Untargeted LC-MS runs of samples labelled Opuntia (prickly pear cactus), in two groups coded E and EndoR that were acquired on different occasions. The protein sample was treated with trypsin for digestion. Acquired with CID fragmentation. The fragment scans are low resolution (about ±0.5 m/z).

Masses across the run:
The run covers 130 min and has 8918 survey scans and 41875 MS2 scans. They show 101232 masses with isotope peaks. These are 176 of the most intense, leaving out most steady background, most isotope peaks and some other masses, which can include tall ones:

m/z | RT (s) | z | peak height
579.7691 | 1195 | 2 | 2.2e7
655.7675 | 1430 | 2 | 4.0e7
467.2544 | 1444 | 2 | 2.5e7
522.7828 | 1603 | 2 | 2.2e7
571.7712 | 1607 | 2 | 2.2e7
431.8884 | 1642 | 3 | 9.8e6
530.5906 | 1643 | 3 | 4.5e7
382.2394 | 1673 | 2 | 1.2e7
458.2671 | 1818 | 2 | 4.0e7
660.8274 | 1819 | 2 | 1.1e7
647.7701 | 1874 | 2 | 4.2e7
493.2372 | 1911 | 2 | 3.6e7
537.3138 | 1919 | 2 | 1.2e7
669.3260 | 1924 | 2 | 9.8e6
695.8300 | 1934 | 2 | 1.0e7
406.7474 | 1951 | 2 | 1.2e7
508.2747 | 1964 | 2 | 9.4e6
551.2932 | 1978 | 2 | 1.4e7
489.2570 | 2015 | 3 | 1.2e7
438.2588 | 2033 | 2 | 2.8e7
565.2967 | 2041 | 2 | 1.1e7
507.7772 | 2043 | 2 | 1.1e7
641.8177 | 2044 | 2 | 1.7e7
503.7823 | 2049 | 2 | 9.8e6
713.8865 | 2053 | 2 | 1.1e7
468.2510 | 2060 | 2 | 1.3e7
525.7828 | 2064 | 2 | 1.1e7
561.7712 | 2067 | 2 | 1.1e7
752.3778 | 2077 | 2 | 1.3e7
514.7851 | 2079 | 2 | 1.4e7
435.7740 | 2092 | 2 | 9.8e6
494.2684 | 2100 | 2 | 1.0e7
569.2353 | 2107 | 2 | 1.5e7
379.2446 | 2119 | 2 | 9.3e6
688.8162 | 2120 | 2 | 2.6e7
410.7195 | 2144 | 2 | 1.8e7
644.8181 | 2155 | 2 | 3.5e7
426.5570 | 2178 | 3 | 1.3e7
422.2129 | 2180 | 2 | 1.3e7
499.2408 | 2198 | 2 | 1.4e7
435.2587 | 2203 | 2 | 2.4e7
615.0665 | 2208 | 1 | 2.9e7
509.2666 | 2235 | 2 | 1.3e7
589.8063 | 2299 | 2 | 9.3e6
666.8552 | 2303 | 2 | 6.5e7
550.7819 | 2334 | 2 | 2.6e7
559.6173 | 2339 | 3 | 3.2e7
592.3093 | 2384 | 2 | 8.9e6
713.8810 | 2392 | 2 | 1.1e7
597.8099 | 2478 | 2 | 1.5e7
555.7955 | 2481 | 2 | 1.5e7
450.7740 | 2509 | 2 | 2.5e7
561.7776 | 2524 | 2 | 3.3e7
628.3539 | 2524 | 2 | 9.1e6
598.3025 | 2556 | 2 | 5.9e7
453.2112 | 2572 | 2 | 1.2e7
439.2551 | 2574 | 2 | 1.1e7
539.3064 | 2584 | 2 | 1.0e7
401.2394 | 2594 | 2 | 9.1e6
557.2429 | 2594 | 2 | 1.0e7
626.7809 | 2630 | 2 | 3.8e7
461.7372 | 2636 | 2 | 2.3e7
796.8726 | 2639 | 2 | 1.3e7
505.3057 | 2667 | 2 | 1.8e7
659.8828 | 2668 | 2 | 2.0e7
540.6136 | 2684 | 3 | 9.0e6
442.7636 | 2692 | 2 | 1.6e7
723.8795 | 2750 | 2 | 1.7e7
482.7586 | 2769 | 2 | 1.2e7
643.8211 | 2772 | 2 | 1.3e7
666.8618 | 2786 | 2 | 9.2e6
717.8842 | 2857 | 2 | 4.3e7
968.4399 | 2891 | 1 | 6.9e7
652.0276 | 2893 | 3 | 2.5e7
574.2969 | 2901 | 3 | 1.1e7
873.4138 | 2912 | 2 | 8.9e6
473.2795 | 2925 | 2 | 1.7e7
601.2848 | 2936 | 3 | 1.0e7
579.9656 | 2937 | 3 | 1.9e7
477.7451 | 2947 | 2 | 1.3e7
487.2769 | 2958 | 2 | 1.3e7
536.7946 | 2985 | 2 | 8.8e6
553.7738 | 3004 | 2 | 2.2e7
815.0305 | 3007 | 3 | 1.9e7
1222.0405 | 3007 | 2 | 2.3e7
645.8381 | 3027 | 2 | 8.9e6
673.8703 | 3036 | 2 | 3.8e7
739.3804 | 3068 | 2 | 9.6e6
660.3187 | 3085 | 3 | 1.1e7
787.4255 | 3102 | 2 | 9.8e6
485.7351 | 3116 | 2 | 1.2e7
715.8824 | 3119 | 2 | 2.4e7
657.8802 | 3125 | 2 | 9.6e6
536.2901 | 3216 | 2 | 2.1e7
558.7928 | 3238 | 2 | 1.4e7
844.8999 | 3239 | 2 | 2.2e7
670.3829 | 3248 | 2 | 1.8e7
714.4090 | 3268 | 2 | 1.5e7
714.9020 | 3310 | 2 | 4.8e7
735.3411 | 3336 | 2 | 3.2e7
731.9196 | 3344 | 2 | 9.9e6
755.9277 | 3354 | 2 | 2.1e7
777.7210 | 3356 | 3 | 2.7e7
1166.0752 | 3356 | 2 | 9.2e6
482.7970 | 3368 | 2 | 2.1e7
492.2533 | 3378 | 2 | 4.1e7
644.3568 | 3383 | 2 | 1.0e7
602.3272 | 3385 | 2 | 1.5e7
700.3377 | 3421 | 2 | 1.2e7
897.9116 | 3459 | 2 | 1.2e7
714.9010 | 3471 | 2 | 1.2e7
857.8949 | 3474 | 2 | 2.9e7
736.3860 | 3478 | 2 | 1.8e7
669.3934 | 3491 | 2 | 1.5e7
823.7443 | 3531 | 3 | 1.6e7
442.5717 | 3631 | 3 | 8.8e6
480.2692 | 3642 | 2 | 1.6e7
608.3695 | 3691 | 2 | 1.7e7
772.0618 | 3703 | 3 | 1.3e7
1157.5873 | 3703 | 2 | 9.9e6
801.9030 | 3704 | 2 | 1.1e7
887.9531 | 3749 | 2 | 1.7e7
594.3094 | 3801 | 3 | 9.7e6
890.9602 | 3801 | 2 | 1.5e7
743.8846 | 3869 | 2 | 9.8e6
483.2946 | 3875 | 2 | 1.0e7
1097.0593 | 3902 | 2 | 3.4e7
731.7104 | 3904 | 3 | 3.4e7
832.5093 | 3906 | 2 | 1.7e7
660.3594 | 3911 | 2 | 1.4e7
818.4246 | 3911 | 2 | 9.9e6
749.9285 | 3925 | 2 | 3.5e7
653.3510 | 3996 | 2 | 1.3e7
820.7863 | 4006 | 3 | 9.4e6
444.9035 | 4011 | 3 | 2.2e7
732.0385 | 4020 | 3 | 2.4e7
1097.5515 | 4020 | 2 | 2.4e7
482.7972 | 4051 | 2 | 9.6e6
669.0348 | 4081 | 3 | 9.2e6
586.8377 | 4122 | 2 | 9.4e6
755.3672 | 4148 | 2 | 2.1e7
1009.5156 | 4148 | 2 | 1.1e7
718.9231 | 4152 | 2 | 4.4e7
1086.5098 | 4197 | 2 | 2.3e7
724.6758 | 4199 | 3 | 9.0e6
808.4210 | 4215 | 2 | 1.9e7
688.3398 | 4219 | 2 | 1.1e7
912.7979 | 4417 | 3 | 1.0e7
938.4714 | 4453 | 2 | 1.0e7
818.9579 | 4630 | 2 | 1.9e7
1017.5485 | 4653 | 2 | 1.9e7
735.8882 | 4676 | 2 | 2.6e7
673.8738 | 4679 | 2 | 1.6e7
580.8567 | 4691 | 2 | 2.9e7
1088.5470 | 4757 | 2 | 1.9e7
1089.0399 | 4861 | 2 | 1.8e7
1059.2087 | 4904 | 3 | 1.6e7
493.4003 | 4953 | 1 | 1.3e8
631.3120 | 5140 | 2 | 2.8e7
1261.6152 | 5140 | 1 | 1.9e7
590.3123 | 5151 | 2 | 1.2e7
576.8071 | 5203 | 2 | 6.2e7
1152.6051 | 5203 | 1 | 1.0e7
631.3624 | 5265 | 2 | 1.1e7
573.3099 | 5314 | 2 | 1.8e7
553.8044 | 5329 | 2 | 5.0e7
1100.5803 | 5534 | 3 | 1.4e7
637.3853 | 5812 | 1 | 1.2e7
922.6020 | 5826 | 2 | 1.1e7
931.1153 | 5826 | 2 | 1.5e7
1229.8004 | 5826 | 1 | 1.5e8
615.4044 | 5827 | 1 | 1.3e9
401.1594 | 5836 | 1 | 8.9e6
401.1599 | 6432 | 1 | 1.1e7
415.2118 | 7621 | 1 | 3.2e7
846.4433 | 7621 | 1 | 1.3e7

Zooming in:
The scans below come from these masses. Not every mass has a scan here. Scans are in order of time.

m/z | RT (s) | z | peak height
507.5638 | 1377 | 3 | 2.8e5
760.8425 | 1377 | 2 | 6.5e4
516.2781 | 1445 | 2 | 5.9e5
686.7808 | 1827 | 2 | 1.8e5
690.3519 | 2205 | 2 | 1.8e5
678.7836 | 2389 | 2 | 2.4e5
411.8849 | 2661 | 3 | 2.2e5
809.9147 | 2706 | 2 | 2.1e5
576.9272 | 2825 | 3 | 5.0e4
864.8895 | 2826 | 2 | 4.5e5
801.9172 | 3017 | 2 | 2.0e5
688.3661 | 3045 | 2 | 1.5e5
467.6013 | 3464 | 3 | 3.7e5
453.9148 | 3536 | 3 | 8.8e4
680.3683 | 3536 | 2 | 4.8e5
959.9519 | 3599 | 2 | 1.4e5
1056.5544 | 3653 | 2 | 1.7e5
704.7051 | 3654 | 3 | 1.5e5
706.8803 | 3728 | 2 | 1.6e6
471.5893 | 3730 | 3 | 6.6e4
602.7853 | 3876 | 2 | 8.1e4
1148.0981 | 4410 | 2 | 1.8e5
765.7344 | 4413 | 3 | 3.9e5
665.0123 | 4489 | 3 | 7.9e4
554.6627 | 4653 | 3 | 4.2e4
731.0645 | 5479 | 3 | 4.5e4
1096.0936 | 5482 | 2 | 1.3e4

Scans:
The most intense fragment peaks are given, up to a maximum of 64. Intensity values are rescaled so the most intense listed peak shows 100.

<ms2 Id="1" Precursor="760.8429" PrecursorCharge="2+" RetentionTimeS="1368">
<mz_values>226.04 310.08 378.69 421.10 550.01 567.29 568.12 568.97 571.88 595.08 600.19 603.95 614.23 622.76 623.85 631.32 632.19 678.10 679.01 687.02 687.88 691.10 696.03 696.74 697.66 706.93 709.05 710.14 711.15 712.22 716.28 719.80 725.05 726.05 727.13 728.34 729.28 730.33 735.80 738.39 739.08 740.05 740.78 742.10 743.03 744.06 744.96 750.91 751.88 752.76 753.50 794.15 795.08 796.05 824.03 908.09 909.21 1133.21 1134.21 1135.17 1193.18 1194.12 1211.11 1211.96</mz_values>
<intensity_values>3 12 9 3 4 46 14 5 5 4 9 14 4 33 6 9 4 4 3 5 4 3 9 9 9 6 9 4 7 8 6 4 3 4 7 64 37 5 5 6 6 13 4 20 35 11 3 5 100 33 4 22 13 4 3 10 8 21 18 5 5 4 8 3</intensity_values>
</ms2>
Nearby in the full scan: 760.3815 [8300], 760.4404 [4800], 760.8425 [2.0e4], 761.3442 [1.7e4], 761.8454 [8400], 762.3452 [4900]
Fragment ions: [(310.08, "y2"), (421.10, "y3-H2O"), (550.01, "y4-H2O"), (567.29, "y9^2"), (595.08, "b5-H2O"), (622.76, "y10-H2O^2"), (696.03, "y11^2"), (709.05, "b6-H2O"), (727.13, "b6"), (751.88, "prec-H2O^2"), (794.15, "y6"), (795.08, "y6 M+1"), (824.03, "b7"), (908.09, "y7"), (909.21, "y7 M+1"), (1133.21, "y9"), (1134.21, "y9 M+1")]
Best match: EEEPKNPEEEYK (confidence 0.99)

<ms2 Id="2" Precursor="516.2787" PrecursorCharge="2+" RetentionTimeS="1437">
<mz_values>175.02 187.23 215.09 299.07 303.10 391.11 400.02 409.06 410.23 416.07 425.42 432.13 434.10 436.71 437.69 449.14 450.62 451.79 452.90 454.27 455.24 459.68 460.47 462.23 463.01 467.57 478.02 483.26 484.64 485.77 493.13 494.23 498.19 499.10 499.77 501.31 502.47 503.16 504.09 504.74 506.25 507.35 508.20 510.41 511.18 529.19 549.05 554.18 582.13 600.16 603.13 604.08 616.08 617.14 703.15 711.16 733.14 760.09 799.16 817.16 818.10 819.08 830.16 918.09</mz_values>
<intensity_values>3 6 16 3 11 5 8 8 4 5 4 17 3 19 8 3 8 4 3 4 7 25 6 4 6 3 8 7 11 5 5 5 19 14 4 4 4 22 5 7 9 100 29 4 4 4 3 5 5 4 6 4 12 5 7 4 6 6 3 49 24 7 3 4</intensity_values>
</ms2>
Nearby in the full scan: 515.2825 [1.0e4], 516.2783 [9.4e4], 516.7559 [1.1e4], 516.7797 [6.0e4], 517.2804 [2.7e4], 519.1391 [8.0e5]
Fragment ions: [(175.02, "y1"), (215.09, "b2"), (303.10, "y2"), (416.07, "b5"), (432.13, "y3"), (450.62, "y9-H2O^2"), (459.68, "y9^2"), (503.16, "y4"), (504.09, "y4 M+1"), (507.35, "prec-H2O^2"), (511.18, "b6-H2O"), (529.19, "b6"), (600.16, "b7"), (817.16, "y8"), (818.10, "y8 M+1")]
Best match: LTGGSLAEQR (confidence 0.99)

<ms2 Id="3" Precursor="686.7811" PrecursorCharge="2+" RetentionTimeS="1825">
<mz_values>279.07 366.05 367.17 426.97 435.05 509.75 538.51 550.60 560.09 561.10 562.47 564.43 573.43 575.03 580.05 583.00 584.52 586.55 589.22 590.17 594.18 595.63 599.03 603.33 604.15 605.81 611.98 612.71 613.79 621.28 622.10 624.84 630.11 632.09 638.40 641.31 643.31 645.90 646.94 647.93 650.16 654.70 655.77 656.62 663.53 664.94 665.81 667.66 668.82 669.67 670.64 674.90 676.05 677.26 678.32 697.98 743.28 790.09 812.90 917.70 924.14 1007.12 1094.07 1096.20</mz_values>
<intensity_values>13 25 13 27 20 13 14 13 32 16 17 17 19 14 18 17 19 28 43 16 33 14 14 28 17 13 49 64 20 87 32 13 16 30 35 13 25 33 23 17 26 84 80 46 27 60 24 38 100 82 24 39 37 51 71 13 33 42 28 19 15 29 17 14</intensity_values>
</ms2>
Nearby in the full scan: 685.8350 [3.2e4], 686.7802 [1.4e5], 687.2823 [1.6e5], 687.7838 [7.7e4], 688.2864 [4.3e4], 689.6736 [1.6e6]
Fragment ions: [(279.07, "y2"), (366.05, "y3"), (560.09, "b5"), (561.10, "b5 M+1"), (583.00, "y5"), (674.90, "b6"), (697.98, "y6"), (790.09, "b7"), (812.90, "y7"), (1007.12, "b9"), (1094.07, "b10")]
Best match: KC(cam)GTLDDGC(cam)SM(ox)I (confidence 0.98)

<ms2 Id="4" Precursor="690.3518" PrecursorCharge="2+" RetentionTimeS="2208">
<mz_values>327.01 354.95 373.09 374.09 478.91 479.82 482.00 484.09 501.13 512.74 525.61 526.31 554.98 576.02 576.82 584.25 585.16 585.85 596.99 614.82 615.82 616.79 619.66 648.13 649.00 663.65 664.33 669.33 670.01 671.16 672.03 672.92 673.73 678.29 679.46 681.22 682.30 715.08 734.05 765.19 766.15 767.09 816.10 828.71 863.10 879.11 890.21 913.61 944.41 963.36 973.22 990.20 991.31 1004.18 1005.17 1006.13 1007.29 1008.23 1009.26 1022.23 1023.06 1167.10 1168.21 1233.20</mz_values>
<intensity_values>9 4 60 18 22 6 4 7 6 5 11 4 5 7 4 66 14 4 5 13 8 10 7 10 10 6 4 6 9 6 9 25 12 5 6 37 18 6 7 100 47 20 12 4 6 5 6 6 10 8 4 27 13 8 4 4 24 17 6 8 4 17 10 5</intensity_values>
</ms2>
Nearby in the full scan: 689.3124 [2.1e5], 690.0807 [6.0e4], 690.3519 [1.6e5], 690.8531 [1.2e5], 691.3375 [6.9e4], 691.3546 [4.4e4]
Fragment ions: [(354.95, "y3-H2O"), (373.09, "y3"), (374.09, "y3 M+1"), (484.09, "y4-NH3"), (501.13, "y4"), (584.25, "y9^2"), (648.13, "y5"), (681.22, "prec-H2O^2"), (715.08, "b6-NH3"), (879.11, "b7"), (890.21, "y7"), (990.20, "b8-NH3"), (991.31, "b8-NH3 M+1"), (1004.18, "y8"), (1005.17, "y8 M+1"), (1007.29, "b8"), (1008.23, "b8 M+1")]
Best match: LVYNNQFQPEK (confidence 0.99)

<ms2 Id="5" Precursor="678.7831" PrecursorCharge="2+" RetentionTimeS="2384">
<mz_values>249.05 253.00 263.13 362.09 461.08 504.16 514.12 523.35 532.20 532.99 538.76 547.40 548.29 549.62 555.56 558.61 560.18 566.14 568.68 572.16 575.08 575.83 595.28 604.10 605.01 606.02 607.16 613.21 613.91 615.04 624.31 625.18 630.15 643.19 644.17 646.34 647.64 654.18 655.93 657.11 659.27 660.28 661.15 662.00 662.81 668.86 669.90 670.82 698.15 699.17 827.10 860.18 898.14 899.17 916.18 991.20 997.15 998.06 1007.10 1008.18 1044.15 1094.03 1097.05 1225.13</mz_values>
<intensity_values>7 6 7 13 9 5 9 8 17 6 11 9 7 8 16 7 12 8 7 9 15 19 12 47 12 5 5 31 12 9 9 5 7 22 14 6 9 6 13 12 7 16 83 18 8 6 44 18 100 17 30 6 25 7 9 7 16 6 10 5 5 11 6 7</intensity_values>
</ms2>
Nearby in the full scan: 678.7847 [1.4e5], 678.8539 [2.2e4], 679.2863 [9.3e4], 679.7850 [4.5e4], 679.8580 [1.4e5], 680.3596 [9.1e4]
Fragment ions: none made
Best match: unassigned

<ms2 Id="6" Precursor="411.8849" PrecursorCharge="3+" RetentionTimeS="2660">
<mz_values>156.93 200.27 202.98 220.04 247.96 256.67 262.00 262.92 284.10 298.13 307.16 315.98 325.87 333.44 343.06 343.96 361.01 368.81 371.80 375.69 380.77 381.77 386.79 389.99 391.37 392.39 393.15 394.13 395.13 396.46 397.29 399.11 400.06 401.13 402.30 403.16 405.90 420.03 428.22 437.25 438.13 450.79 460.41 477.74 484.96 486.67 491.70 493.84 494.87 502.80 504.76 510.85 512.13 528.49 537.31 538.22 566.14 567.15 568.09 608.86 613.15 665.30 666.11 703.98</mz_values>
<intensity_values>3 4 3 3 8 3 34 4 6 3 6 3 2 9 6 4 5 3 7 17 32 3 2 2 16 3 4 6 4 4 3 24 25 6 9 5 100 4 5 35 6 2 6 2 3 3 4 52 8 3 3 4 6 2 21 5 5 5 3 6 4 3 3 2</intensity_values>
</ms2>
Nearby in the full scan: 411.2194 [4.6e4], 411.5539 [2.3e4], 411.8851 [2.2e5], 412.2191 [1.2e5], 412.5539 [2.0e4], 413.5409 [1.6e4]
Fragment ions: [(247.96, "b2"), (262.00, "y2"), (361.01, "b3"), (380.77, "y6^2"), (399.11, "y3"), (405.90, "prec-H2O^3"), (437.25, "y7^2"), (493.84, "y8^2"), (512.13, "y4"), (537.31, "y9^2"), (613.15, "y5")]
Best match: C(cam)SILFTLHSR (confidence 0.99)

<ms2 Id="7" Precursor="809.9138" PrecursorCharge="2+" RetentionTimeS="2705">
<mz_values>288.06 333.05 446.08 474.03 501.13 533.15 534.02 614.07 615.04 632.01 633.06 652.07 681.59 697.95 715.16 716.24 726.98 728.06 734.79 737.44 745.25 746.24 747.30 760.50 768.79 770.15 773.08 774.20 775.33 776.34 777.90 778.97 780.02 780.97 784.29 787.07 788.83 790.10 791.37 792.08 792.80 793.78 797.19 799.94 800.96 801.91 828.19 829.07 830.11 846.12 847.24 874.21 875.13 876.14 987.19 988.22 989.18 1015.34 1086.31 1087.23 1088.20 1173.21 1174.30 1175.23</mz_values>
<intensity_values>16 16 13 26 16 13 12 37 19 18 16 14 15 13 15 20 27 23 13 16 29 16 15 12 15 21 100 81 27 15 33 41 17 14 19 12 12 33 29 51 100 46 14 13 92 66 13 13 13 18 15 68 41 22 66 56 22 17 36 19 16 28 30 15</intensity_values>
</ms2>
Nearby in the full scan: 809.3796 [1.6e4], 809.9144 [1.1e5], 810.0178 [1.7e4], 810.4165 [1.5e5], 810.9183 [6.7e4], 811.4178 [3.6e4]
Fragment ions: [(288.06, "y2"), (333.05, "b3"), (446.08, "b4"), (474.03, "y4"), (533.15, "b5"), (614.07, "b6-H2O"), (632.01, "b6"), (716.24, "y6"), (745.25, "b7"), (746.24, "b7 M+1"), (773.08, "y7"), (800.96, "prec-H2O^2"), (828.19, "b8-H2O"), (829.07, "b8-NH3"), (846.12, "b8"), (874.21, "y8"), (875.13, "y8 M+1"), (987.19, "y9"), (1086.31, "y10"), (1087.23, "y10 M+1"), (1173.21, "y11")]
Best match: M(ox)GQLSVLTGNQGEIR (confidence 0.99)

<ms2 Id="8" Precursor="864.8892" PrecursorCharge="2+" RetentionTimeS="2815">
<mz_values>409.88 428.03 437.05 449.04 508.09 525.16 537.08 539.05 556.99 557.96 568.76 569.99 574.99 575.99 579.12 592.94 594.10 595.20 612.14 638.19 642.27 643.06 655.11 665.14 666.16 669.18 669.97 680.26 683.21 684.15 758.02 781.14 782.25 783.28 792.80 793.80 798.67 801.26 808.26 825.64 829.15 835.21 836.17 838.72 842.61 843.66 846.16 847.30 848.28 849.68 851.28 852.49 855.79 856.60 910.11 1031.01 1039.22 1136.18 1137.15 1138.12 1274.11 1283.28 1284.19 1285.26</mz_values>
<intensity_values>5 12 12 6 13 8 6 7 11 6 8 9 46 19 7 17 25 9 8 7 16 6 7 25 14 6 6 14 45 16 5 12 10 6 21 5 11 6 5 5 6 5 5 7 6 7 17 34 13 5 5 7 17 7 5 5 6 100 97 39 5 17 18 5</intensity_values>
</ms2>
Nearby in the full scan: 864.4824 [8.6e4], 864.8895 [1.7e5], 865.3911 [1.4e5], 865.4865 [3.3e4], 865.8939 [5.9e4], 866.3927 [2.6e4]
Fragment ions: [(428.03, "b5-H2O"), (574.99, "b6-H2O or y5-H2O"), (592.94, "b6"), (642.27, "y11^2"), (680.26, "y6"), (781.14, "y7"), (792.80, "y14^2"), (836.17, "y15^2"), (855.79, "prec-H2O^2"), (910.11, "y8"), (1031.01, "b10-H2O"), (1039.22, "y9"), (1136.18, "y10 or b11"), (1283.28, "y11")]
Best match: GSN(deam)GEFPEETSAAYLR (confidence 0.95)

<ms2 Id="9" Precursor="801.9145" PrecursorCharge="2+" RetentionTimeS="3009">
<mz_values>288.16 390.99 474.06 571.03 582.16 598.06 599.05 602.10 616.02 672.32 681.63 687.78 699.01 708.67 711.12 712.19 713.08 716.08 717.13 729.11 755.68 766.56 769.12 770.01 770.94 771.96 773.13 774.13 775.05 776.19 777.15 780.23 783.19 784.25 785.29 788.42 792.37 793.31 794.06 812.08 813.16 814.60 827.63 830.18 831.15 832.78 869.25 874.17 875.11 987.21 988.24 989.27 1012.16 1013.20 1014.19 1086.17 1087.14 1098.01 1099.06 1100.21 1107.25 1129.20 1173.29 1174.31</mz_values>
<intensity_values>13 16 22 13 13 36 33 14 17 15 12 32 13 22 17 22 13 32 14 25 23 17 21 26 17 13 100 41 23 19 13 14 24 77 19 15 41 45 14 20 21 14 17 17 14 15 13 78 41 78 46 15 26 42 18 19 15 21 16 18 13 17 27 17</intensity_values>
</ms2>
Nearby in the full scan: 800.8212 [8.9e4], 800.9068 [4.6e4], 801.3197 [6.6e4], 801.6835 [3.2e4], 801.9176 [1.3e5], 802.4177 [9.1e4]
Relative to scan 7, this peptide measures about 16.00 Da lighter. The peaks in common include that scan's y4, y6, y7, y8, y9 and y11. Shifted by that mass: scan 7's b6 to 616.02, b7 to 729.11, b8 to 830.18.
Fragment ions: [(474.06, "y4"), (598.06, "b6-H2O"), (602.10, "y5"), (616.02, "b6"), (711.12, "b7-H2O"), (712.19, "b7-NH3"), (713.08, "b7-NH3 M+1"), (716.08, "y6"), (717.13, "y6 M+1"), (729.11, "b7"), (773.13, "y7"), (774.13, "y7 M+1"), (813.16, "b8-NH3"), (830.18, "b8"), (869.25, "b9-H2O"), (874.17, "y8"), (875.11, "y8 M+1"), (987.21, "y9"), (988.24, "y9 M+1"), (1129.20, "b11"), (1173.29, "y11"), (1174.31, "y11 M+1")]
Best match: MGQLSVLTGNQGEIR (confidence 0.99)

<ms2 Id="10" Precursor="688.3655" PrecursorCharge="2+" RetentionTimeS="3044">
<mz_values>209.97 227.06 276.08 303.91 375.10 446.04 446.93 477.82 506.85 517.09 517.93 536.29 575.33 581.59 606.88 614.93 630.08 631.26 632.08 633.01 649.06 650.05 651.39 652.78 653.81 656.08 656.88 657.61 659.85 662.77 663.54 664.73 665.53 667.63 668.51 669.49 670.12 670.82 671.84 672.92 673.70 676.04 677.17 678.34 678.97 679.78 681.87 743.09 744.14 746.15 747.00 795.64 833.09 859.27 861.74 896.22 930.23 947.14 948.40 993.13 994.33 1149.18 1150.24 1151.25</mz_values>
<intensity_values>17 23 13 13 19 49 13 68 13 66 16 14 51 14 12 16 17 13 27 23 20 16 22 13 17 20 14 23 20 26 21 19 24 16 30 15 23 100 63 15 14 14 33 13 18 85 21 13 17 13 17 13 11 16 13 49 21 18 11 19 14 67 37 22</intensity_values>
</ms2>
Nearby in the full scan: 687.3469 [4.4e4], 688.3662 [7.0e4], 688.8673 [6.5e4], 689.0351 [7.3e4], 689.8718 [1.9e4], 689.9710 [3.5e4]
Fragment ions: [(227.06, "b2"), (303.91, "y2"), (375.10, "y3"), (446.04, "y4"), (446.93, "y4 M+1"), (517.09, "y5"), (517.93, "y5 M+1"), (575.33, "y11^2"), (630.08, "y6"), (743.09, "y7"), (746.15, "b7"), (859.27, "b8"), (930.23, "b9"), (947.14, "y9"), (1149.18, "y11"), (1150.24, "y11 M+1")]
Best match: IISDGM(ox)LLAAAER (confidence 0.99)

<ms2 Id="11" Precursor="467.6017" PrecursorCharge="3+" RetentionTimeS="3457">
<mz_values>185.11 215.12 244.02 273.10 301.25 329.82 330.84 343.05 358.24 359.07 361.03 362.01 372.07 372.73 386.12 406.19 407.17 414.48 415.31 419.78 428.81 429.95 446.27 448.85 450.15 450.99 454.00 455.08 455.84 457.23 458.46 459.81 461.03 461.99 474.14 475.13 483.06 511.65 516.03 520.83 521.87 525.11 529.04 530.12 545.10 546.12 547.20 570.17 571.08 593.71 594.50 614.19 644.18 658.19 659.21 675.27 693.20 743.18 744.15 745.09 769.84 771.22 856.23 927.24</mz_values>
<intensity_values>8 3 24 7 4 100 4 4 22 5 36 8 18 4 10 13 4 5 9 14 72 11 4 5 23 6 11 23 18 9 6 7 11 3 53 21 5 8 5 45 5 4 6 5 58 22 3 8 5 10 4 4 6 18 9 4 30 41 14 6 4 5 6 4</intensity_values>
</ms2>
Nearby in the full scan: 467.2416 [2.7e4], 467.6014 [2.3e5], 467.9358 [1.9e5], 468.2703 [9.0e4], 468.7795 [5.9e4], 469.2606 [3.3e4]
Fragment ions: [(273.10, "y4^2"), (329.82, "y5^2"), (361.03, "y2"), (362.01, "y2 M+1"), (372.07, "b7^2"), (419.78, "b8-H2O^2"), (428.81, "b8^2"), (455.08, "b9-H2O^2"), (474.14, "y3"), (475.13, "y3 M+1"), (511.65, "b10-H2O^2"), (520.83, "b10^2"), (545.10, "y4"), (546.12, "y4 M+1"), (570.17, "b5-NH3"), (593.71, "y10^2"), (644.18, "b6"), (658.19, "y5"), (659.21, "y5 M+1"), (743.18, "b7"), (744.15, "b7 M+1"), (856.23, "b8"), (927.24, "b9")]
Best match: TIKDEGVIALWR (confidence 0.50) / TIKDEGVLALWR (confidence 0.50)

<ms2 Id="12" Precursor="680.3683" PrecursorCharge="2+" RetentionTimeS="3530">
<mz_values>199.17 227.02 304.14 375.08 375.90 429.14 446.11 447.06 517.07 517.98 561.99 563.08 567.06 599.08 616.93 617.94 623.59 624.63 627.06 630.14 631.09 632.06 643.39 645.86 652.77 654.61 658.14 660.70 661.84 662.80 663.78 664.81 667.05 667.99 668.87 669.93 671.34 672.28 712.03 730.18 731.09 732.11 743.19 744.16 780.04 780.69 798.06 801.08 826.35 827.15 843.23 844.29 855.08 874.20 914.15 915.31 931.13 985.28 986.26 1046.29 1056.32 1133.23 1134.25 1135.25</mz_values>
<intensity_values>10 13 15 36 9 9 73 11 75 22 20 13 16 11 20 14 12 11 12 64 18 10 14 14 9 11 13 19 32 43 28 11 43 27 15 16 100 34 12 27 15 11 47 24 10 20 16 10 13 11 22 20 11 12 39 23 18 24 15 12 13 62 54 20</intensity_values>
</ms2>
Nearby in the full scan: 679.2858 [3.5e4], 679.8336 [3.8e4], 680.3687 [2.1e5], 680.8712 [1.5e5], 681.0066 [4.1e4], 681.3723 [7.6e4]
Against scan 10, this peptide measures about 15.99 Da lighter. The peaks in common include scan 10's b2, y2, y3, y4, y5, y6 and y7. Moved by the same mass: that scan's b7 to 730.18, b8 to 843.23, b9 to 914.15, y9 to 931.13, y11 to 1133.23.
Fragment ions: [(227.02, "b2"), (304.14, "y2"), (375.08, "y3"), (375.90, "y3 M+1"), (429.14, "b4"), (446.11, "y4"), (447.06, "y4 M+1"), (517.07, "y5"), (517.98, "y5 M+1"), (567.06, "y11^2"), (599.08, "b6-H2O"), (616.93, "b6"), (623.59, "y12^2"), (630.14, "y6"), (631.09, "y6 M+1"), (671.34, "prec-H2O^2"), (730.18, "b7"), (731.09, "b7 M+1"), (743.19, "y7"), (744.16, "y7 M+1"), (843.23, "b8"), (874.20, "y8"), (914.15, "b9"), (915.31, "b9 M+1"), (931.13, "y9"), (985.28, "b10"), (986.26, "b10 M+1"), (1046.29, "y10"), (1056.32, "b11"), (1133.23, "y11"), (1134.25, "y11 M+1")]
Best match: IISDGMLLAAAER (confidence 0.99)

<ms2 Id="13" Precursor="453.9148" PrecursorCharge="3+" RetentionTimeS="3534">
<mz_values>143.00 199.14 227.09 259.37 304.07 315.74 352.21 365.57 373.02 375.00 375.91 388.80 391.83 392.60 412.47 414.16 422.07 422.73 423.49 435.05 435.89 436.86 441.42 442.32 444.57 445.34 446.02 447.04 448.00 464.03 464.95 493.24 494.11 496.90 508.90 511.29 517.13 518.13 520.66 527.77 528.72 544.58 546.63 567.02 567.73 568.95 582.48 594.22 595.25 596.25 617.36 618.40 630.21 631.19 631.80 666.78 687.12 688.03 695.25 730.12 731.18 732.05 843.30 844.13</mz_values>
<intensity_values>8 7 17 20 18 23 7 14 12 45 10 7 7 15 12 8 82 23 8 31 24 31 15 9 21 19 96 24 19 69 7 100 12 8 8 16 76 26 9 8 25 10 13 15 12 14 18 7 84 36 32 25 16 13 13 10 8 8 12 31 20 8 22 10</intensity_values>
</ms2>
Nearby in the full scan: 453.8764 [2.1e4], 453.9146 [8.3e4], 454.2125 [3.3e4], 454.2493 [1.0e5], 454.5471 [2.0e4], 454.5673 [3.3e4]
The same neutral mass as scan 12, in a different charge state and at about the same time. Recurring here: scan 12's b7, b8, y2, y3, y4, y5, y6 and y11^2.
Fragment ions: [(199.14, "a2"), (227.09, "b2"), (304.07, "y2"), (315.74, "y6^2"), (365.57, "b7^2"), (375.00, "y3"), (375.91, "y3 M+1"), (422.07, "b8^2"), (446.02, "y4"), (447.04, "y4 M+1"), (493.24, "b10^2"), (517.13, "y5"), (518.13, "y5 M+1"), (528.72, "b11^2"), (567.02, "y11^2"), (617.36, "b6"), (630.21, "y6"), (730.12, "b7"), (843.30, "b8"), (844.13, "b8 M+1")]
Best match: IISDGMLLAAAER (confidence 0.99)

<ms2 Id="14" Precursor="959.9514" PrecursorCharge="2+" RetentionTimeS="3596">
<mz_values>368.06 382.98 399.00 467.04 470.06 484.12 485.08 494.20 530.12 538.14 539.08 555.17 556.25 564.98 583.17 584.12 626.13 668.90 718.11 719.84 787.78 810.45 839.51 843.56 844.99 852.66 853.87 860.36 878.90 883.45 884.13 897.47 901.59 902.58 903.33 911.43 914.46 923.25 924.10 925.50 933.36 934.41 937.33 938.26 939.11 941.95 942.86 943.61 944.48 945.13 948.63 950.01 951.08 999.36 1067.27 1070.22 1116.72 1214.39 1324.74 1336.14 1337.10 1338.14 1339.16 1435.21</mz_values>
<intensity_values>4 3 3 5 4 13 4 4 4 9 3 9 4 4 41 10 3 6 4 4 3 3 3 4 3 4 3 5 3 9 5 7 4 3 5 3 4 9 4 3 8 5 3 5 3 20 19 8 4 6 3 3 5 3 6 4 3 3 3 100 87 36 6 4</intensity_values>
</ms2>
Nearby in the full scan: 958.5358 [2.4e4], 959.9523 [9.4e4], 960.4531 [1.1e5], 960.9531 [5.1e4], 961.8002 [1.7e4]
Fragment ions: [(484.12, "b5"), (485.08, "b5 M+1"), (555.17, "a6"), (583.17, "b6"), (584.12, "b6 M+1"), (718.11, "y13^2"), (923.25, "b10"), (924.10, "b10 M+1"), (1067.27, "y9")]
Best match: AEVALVPGDAFGDDNC(cam)IR (confidence 0.90)

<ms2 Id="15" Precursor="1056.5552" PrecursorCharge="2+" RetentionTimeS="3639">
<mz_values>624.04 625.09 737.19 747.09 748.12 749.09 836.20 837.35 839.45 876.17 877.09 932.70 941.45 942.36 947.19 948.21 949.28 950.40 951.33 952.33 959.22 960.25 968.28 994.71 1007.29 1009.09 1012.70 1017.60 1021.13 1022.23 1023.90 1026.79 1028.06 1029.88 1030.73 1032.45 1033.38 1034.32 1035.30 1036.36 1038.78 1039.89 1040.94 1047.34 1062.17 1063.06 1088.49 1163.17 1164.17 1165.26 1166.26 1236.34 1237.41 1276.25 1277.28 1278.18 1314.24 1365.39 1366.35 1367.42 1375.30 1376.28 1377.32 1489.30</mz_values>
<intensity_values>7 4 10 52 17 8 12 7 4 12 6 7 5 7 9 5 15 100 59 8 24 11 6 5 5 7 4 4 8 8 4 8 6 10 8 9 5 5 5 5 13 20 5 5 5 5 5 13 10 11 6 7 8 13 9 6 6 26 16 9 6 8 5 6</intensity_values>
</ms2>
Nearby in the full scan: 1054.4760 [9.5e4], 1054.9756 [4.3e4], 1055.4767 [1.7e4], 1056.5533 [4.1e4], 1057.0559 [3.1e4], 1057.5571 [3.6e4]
Fragment ions: [(624.04, "b7"), (737.19, "b8"), (747.09, "y7"), (748.12, "y7 M+1"), (836.20, "b9"), (837.35, "b9 M+1"), (876.17, "y8"), (877.09, "y8 M+1"), (947.19, "y9"), (948.21, "y9 M+1"), (949.28, "b10"), (950.40, "y19^2"), (1047.34, "prec-H2O^2"), (1062.17, "y10"), (1163.17, "y11"), (1164.17, "y11 M+1"), (1165.26, "b12"), (1166.26, "b12 M+1"), (1236.34, "b13"), (1276.25, "y12"), (1277.28, "y12 M+1"), (1365.39, "b14"), (1366.35, "b14 M+1"), (1375.30, "y13")]
Best match: VIPSGGIIVLTDAEPNTC(cam)GAK (confidence 0.99)

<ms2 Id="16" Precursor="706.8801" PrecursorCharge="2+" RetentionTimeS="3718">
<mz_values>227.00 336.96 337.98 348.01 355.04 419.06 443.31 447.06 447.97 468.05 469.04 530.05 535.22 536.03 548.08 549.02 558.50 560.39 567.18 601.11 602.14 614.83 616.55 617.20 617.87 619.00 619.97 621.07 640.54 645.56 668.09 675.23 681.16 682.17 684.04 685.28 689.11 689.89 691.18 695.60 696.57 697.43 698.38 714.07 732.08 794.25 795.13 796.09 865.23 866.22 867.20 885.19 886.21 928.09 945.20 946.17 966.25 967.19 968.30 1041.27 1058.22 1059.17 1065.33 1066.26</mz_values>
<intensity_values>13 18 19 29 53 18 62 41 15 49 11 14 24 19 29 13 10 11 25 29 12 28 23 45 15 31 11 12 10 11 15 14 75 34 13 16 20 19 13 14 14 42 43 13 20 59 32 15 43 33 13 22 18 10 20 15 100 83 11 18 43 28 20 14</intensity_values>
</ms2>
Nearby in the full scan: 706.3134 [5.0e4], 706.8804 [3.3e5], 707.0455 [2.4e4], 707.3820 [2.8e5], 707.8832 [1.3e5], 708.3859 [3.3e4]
Fragment ions: [(227.00, "y2"), (336.96, "y3-H2O"), (337.98, "y3-NH3"), (348.01, "b3"), (355.04, "y3"), (419.06, "a4"), (447.06, "b4"), (447.97, "b4 M+1"), (468.05, "y4"), (469.04, "y4 M+1"), (530.05, "b5-H2O"), (548.08, "b5"), (549.02, "b5 M+1"), (567.18, "y5"), (601.11, "b6-H2O"), (602.14, "b6-H2O M+1"), (614.83, "y11^2"), (619.00, "b6"), (619.97, "b6 M+1"), (681.16, "y6"), (682.17, "y6 M+1"), (697.43, "prec-H2O^2"), (732.08, "b7"), (794.25, "y7"), (795.13, "y7 M+1"), (865.23, "y8"), (945.20, "b9"), (966.25, "y9"), (1041.27, "b10-NH3"), (1065.33, "y10"), (1066.26, "y10 M+1")]
Best match: SPYVTALNVLQAH (confidence 0.99)

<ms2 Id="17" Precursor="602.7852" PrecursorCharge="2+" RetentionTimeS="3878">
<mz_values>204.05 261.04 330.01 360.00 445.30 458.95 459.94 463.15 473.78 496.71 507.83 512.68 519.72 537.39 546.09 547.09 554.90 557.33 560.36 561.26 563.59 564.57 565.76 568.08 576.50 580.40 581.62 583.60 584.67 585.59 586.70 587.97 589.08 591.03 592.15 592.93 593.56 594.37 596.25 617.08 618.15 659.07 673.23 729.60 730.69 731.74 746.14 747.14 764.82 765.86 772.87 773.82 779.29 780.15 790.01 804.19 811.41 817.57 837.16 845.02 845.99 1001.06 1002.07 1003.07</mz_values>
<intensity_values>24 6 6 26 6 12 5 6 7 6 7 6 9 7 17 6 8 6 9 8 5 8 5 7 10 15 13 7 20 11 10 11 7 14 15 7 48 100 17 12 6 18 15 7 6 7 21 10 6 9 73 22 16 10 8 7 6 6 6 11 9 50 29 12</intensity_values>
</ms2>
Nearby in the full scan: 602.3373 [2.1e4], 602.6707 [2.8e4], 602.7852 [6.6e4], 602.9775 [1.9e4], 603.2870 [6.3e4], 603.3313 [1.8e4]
Fragment ions: [(204.05, "y2"), (330.01, "b3"), (360.00, "y4"), (458.95, "b4"), (546.09, "y5"), (587.97, "b5"), (593.56, "prec-H2O^2"), (594.37, "prec-NH3^2"), (617.08, "y6"), (618.15, "y6 M+1"), (659.07, "b6"), (746.14, "y7"), (747.14, "y7 M+1"), (845.02, "b7"), (1001.06, "b9"), (1002.07, "b9 M+1")]
Best match: (pyro)-QFAEEAWGVGK (confidence 0.99)

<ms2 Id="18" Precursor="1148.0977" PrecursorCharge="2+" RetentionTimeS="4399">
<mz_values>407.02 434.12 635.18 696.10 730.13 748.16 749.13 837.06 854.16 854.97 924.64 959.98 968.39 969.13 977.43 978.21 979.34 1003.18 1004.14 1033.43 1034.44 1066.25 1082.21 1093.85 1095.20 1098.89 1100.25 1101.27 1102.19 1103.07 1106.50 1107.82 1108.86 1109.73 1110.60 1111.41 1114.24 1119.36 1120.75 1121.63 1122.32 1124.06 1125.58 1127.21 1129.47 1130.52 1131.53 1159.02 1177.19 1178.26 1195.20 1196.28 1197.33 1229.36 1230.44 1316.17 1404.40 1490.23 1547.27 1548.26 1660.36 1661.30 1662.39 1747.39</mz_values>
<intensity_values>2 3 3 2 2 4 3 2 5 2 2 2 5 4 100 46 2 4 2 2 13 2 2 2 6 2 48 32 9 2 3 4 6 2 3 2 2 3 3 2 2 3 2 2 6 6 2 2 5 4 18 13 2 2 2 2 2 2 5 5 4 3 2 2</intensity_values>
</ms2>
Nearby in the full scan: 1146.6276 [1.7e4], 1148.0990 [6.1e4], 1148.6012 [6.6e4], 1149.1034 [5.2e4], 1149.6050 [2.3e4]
Fragment ions: [(434.12, "y4"), (635.18, "b6"), (696.10, "y6"), (748.16, "b7"), (977.43, "y19^2"), (1003.18, "y9"), (1004.14, "y9 M+1"), (1034.44, "y20^2"), (1066.25, "b11"), (1100.25, "y10"), (1101.27, "y10 M+1"), (1177.19, "b12-H2O"), (1178.26, "b12-H2O M+1"), (1195.20, "b12"), (1196.28, "b12 M+1"), (1229.36, "y11"), (1230.44, "y11 M+1"), (1547.27, "y15"), (1548.26, "y15 M+1"), (1660.36, "y16"), (1661.30, "y16 M+1")]
Best match: EVLPPVLGSSSEPPPLFDGTTR (confidence 0.99)

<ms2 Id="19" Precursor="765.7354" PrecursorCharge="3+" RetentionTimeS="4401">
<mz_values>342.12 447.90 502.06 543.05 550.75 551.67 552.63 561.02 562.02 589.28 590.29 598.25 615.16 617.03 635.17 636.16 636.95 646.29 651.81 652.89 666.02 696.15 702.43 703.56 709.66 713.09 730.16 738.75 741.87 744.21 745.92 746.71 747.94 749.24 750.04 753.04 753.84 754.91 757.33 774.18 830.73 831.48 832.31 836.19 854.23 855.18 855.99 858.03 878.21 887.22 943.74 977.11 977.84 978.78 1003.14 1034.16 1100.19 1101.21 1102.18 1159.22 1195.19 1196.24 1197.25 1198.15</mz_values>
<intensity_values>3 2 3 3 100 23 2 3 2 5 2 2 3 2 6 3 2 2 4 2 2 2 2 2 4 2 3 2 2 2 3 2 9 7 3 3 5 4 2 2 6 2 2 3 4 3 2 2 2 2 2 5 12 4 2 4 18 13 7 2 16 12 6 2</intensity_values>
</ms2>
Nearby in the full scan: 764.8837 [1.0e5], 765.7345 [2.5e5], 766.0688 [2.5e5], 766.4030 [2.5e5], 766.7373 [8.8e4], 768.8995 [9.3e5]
The same neutral mass as scan 18, in a different charge state and at about the same time. The peaks in common include that scan's b6, b12, y9, y10 and y19^2.
Fragment ions: [(550.75, "y10^2"), (615.16, "y11^2"), (635.17, "b6"), (636.16, "b6 M+1"), (730.16, "b7-H2O"), (830.73, "y16^2"), (977.84, "y19^2"), (1003.14, "y9"), (1100.19, "y10"), (1101.21, "y10 M+1"), (1195.19, "b12"), (1196.24, "b12 M+1")]
Best match: EVLPPVLGSSSEPPPLFDGTTR (confidence 0.90)

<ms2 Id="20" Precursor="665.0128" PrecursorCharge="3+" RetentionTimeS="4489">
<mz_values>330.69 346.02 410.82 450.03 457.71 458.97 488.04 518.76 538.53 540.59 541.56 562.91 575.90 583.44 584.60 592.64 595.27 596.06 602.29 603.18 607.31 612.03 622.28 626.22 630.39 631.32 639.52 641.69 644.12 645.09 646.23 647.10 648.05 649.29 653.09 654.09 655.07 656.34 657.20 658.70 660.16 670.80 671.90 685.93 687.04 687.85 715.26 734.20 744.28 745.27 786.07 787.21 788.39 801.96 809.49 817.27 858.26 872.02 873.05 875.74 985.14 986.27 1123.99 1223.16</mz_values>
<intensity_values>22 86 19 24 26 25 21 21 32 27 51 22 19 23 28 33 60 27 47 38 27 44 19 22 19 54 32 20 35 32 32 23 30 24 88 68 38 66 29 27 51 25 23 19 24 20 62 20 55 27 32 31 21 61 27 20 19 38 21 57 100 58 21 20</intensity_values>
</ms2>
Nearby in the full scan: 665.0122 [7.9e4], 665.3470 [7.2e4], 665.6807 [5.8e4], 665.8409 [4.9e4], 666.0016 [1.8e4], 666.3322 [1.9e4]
Fragment ions: [(450.03, "y8^2"), (488.04, "y4 or b4-H2O"), (592.64, "y11^2"), (602.29, "y5"), (639.52, "b11^2"), (653.09, "b5"), (670.80, "y12^2"), (715.26, "y6"), (744.28, "y13^2"), (801.96, "y14^2"), (858.26, "b15-H2O^2"), (875.74, "y15^2")]
Best match: ENFDFRPGMIAINLDLK (confidence 0.99)

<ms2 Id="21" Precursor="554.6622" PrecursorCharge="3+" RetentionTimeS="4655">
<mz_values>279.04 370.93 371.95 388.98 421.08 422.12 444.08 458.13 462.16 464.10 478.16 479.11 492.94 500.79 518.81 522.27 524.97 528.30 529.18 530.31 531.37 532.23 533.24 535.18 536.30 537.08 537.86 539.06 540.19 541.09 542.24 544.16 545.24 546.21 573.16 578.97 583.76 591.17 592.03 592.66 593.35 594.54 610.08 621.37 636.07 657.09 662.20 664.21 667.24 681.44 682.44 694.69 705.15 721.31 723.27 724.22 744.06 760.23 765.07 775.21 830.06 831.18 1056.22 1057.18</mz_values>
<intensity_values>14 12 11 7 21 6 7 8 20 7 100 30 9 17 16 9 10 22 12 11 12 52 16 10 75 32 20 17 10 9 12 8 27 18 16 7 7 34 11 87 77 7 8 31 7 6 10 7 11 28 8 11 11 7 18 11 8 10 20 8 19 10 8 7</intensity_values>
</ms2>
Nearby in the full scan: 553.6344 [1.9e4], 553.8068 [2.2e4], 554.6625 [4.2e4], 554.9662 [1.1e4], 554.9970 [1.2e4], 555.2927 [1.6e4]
Fragment ions: [(421.08, "y3"), (422.12, "y3 M+1"), (462.16, "b4"), (478.16, "y4"), (479.11, "y4 M+1"), (500.79, "b9^2"), (532.23, "b5-NH3"), (533.24, "b5-NH3 M+1"), (536.30, "b10^2"), (573.16, "y5-H2O"), (583.76, "b11-H2O^2"), (591.17, "y5"), (592.03, "y5 M+1"), (592.66, "b11^2"), (621.37, "b12^2"), (662.20, "y6"), (694.69, "b13^2"), (775.21, "y7")]
Best match: KYGLSPIQLALGFVR (confidence 0.99)

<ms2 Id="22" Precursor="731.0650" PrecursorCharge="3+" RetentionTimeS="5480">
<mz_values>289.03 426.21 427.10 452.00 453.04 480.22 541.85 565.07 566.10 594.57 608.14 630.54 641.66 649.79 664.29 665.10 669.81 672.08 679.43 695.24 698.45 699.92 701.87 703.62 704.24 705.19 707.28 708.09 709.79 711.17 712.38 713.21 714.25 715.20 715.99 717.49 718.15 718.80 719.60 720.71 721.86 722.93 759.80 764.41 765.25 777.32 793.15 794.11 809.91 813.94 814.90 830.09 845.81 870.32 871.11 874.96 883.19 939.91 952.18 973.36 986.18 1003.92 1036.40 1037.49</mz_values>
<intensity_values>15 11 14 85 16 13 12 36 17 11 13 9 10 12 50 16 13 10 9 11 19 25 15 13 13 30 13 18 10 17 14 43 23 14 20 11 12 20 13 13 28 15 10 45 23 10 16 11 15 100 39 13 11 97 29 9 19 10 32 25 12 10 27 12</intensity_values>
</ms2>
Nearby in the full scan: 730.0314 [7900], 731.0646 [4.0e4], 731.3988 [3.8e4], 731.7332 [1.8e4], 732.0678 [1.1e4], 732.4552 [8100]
Fragment ions: [(289.03, "y2"), (426.21, "b4"), (452.00, "y3"), (453.04, "y3 M+1"), (565.07, "y4"), (566.10, "y4 M+1"), (664.29, "y5 or b13^2"), (699.92, "b14^2"), (764.41, "b15^2"), (793.15, "y6"), (809.91, "y15^2"), (813.94, "b16^2"), (870.32, "b17^2"), (939.91, "y17^2"), (952.18, "b18^2"), (1003.92, "y18^2")]
Best match: LAQIFEGAGVVEIAEVIYNR (confidence 0.99)

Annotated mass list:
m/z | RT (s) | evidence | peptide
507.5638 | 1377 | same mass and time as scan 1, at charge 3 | EEEPKNPEEEYK
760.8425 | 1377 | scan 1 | EEEPKNPEEEYK
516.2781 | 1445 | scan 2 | LTGGSLAEQR
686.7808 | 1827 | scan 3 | KC(cam)GTLDDGC(cam)SM(ox)I
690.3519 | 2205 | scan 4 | LVYNNQFQPEK
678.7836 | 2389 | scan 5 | unknown
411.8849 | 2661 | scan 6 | C(cam)SILFTLHSR
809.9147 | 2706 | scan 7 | M(ox)GQLSVLTGNQGEIR
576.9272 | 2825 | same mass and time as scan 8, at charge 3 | GSN(deam)GEFPEETSAAYLR
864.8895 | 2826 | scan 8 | GSN(deam)GEFPEETSAAYLR
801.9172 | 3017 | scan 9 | MGQLSVLTGNQGEIR
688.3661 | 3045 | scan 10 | IISDGM(ox)LLAAAER
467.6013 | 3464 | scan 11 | TIKDEGVIALWR (I or L uncertain)
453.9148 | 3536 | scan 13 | IISDGMLLAAAER
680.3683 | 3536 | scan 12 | IISDGMLLAAAER
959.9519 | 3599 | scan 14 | AEVALVPGDAFGDDNC(cam)IR
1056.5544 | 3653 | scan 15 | VIPSGGIIVLTDAEPNTC(cam)GAK
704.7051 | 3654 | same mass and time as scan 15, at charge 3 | VIPSGGIIVLTDAEPNTC(cam)GAK
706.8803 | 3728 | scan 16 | SPYVTALNVLQAH
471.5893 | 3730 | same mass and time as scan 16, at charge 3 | SPYVTALNVLQAH
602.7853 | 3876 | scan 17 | (pyro)-QFAEEAWGVGK
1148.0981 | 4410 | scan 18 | EVLPPVLGSSSEPPPLFDGTTR
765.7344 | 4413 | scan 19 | EVLPPVLGSSSEPPPLFDGTTR
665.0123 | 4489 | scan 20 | ENFDFRPGMIAINLDLK
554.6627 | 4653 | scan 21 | KYGLSPIQLALGFVR
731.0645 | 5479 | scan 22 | LAQIFEGAGVVEIAEVIYNR
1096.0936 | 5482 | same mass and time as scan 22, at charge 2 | LAQIFEGAGVVEIAEVIYNR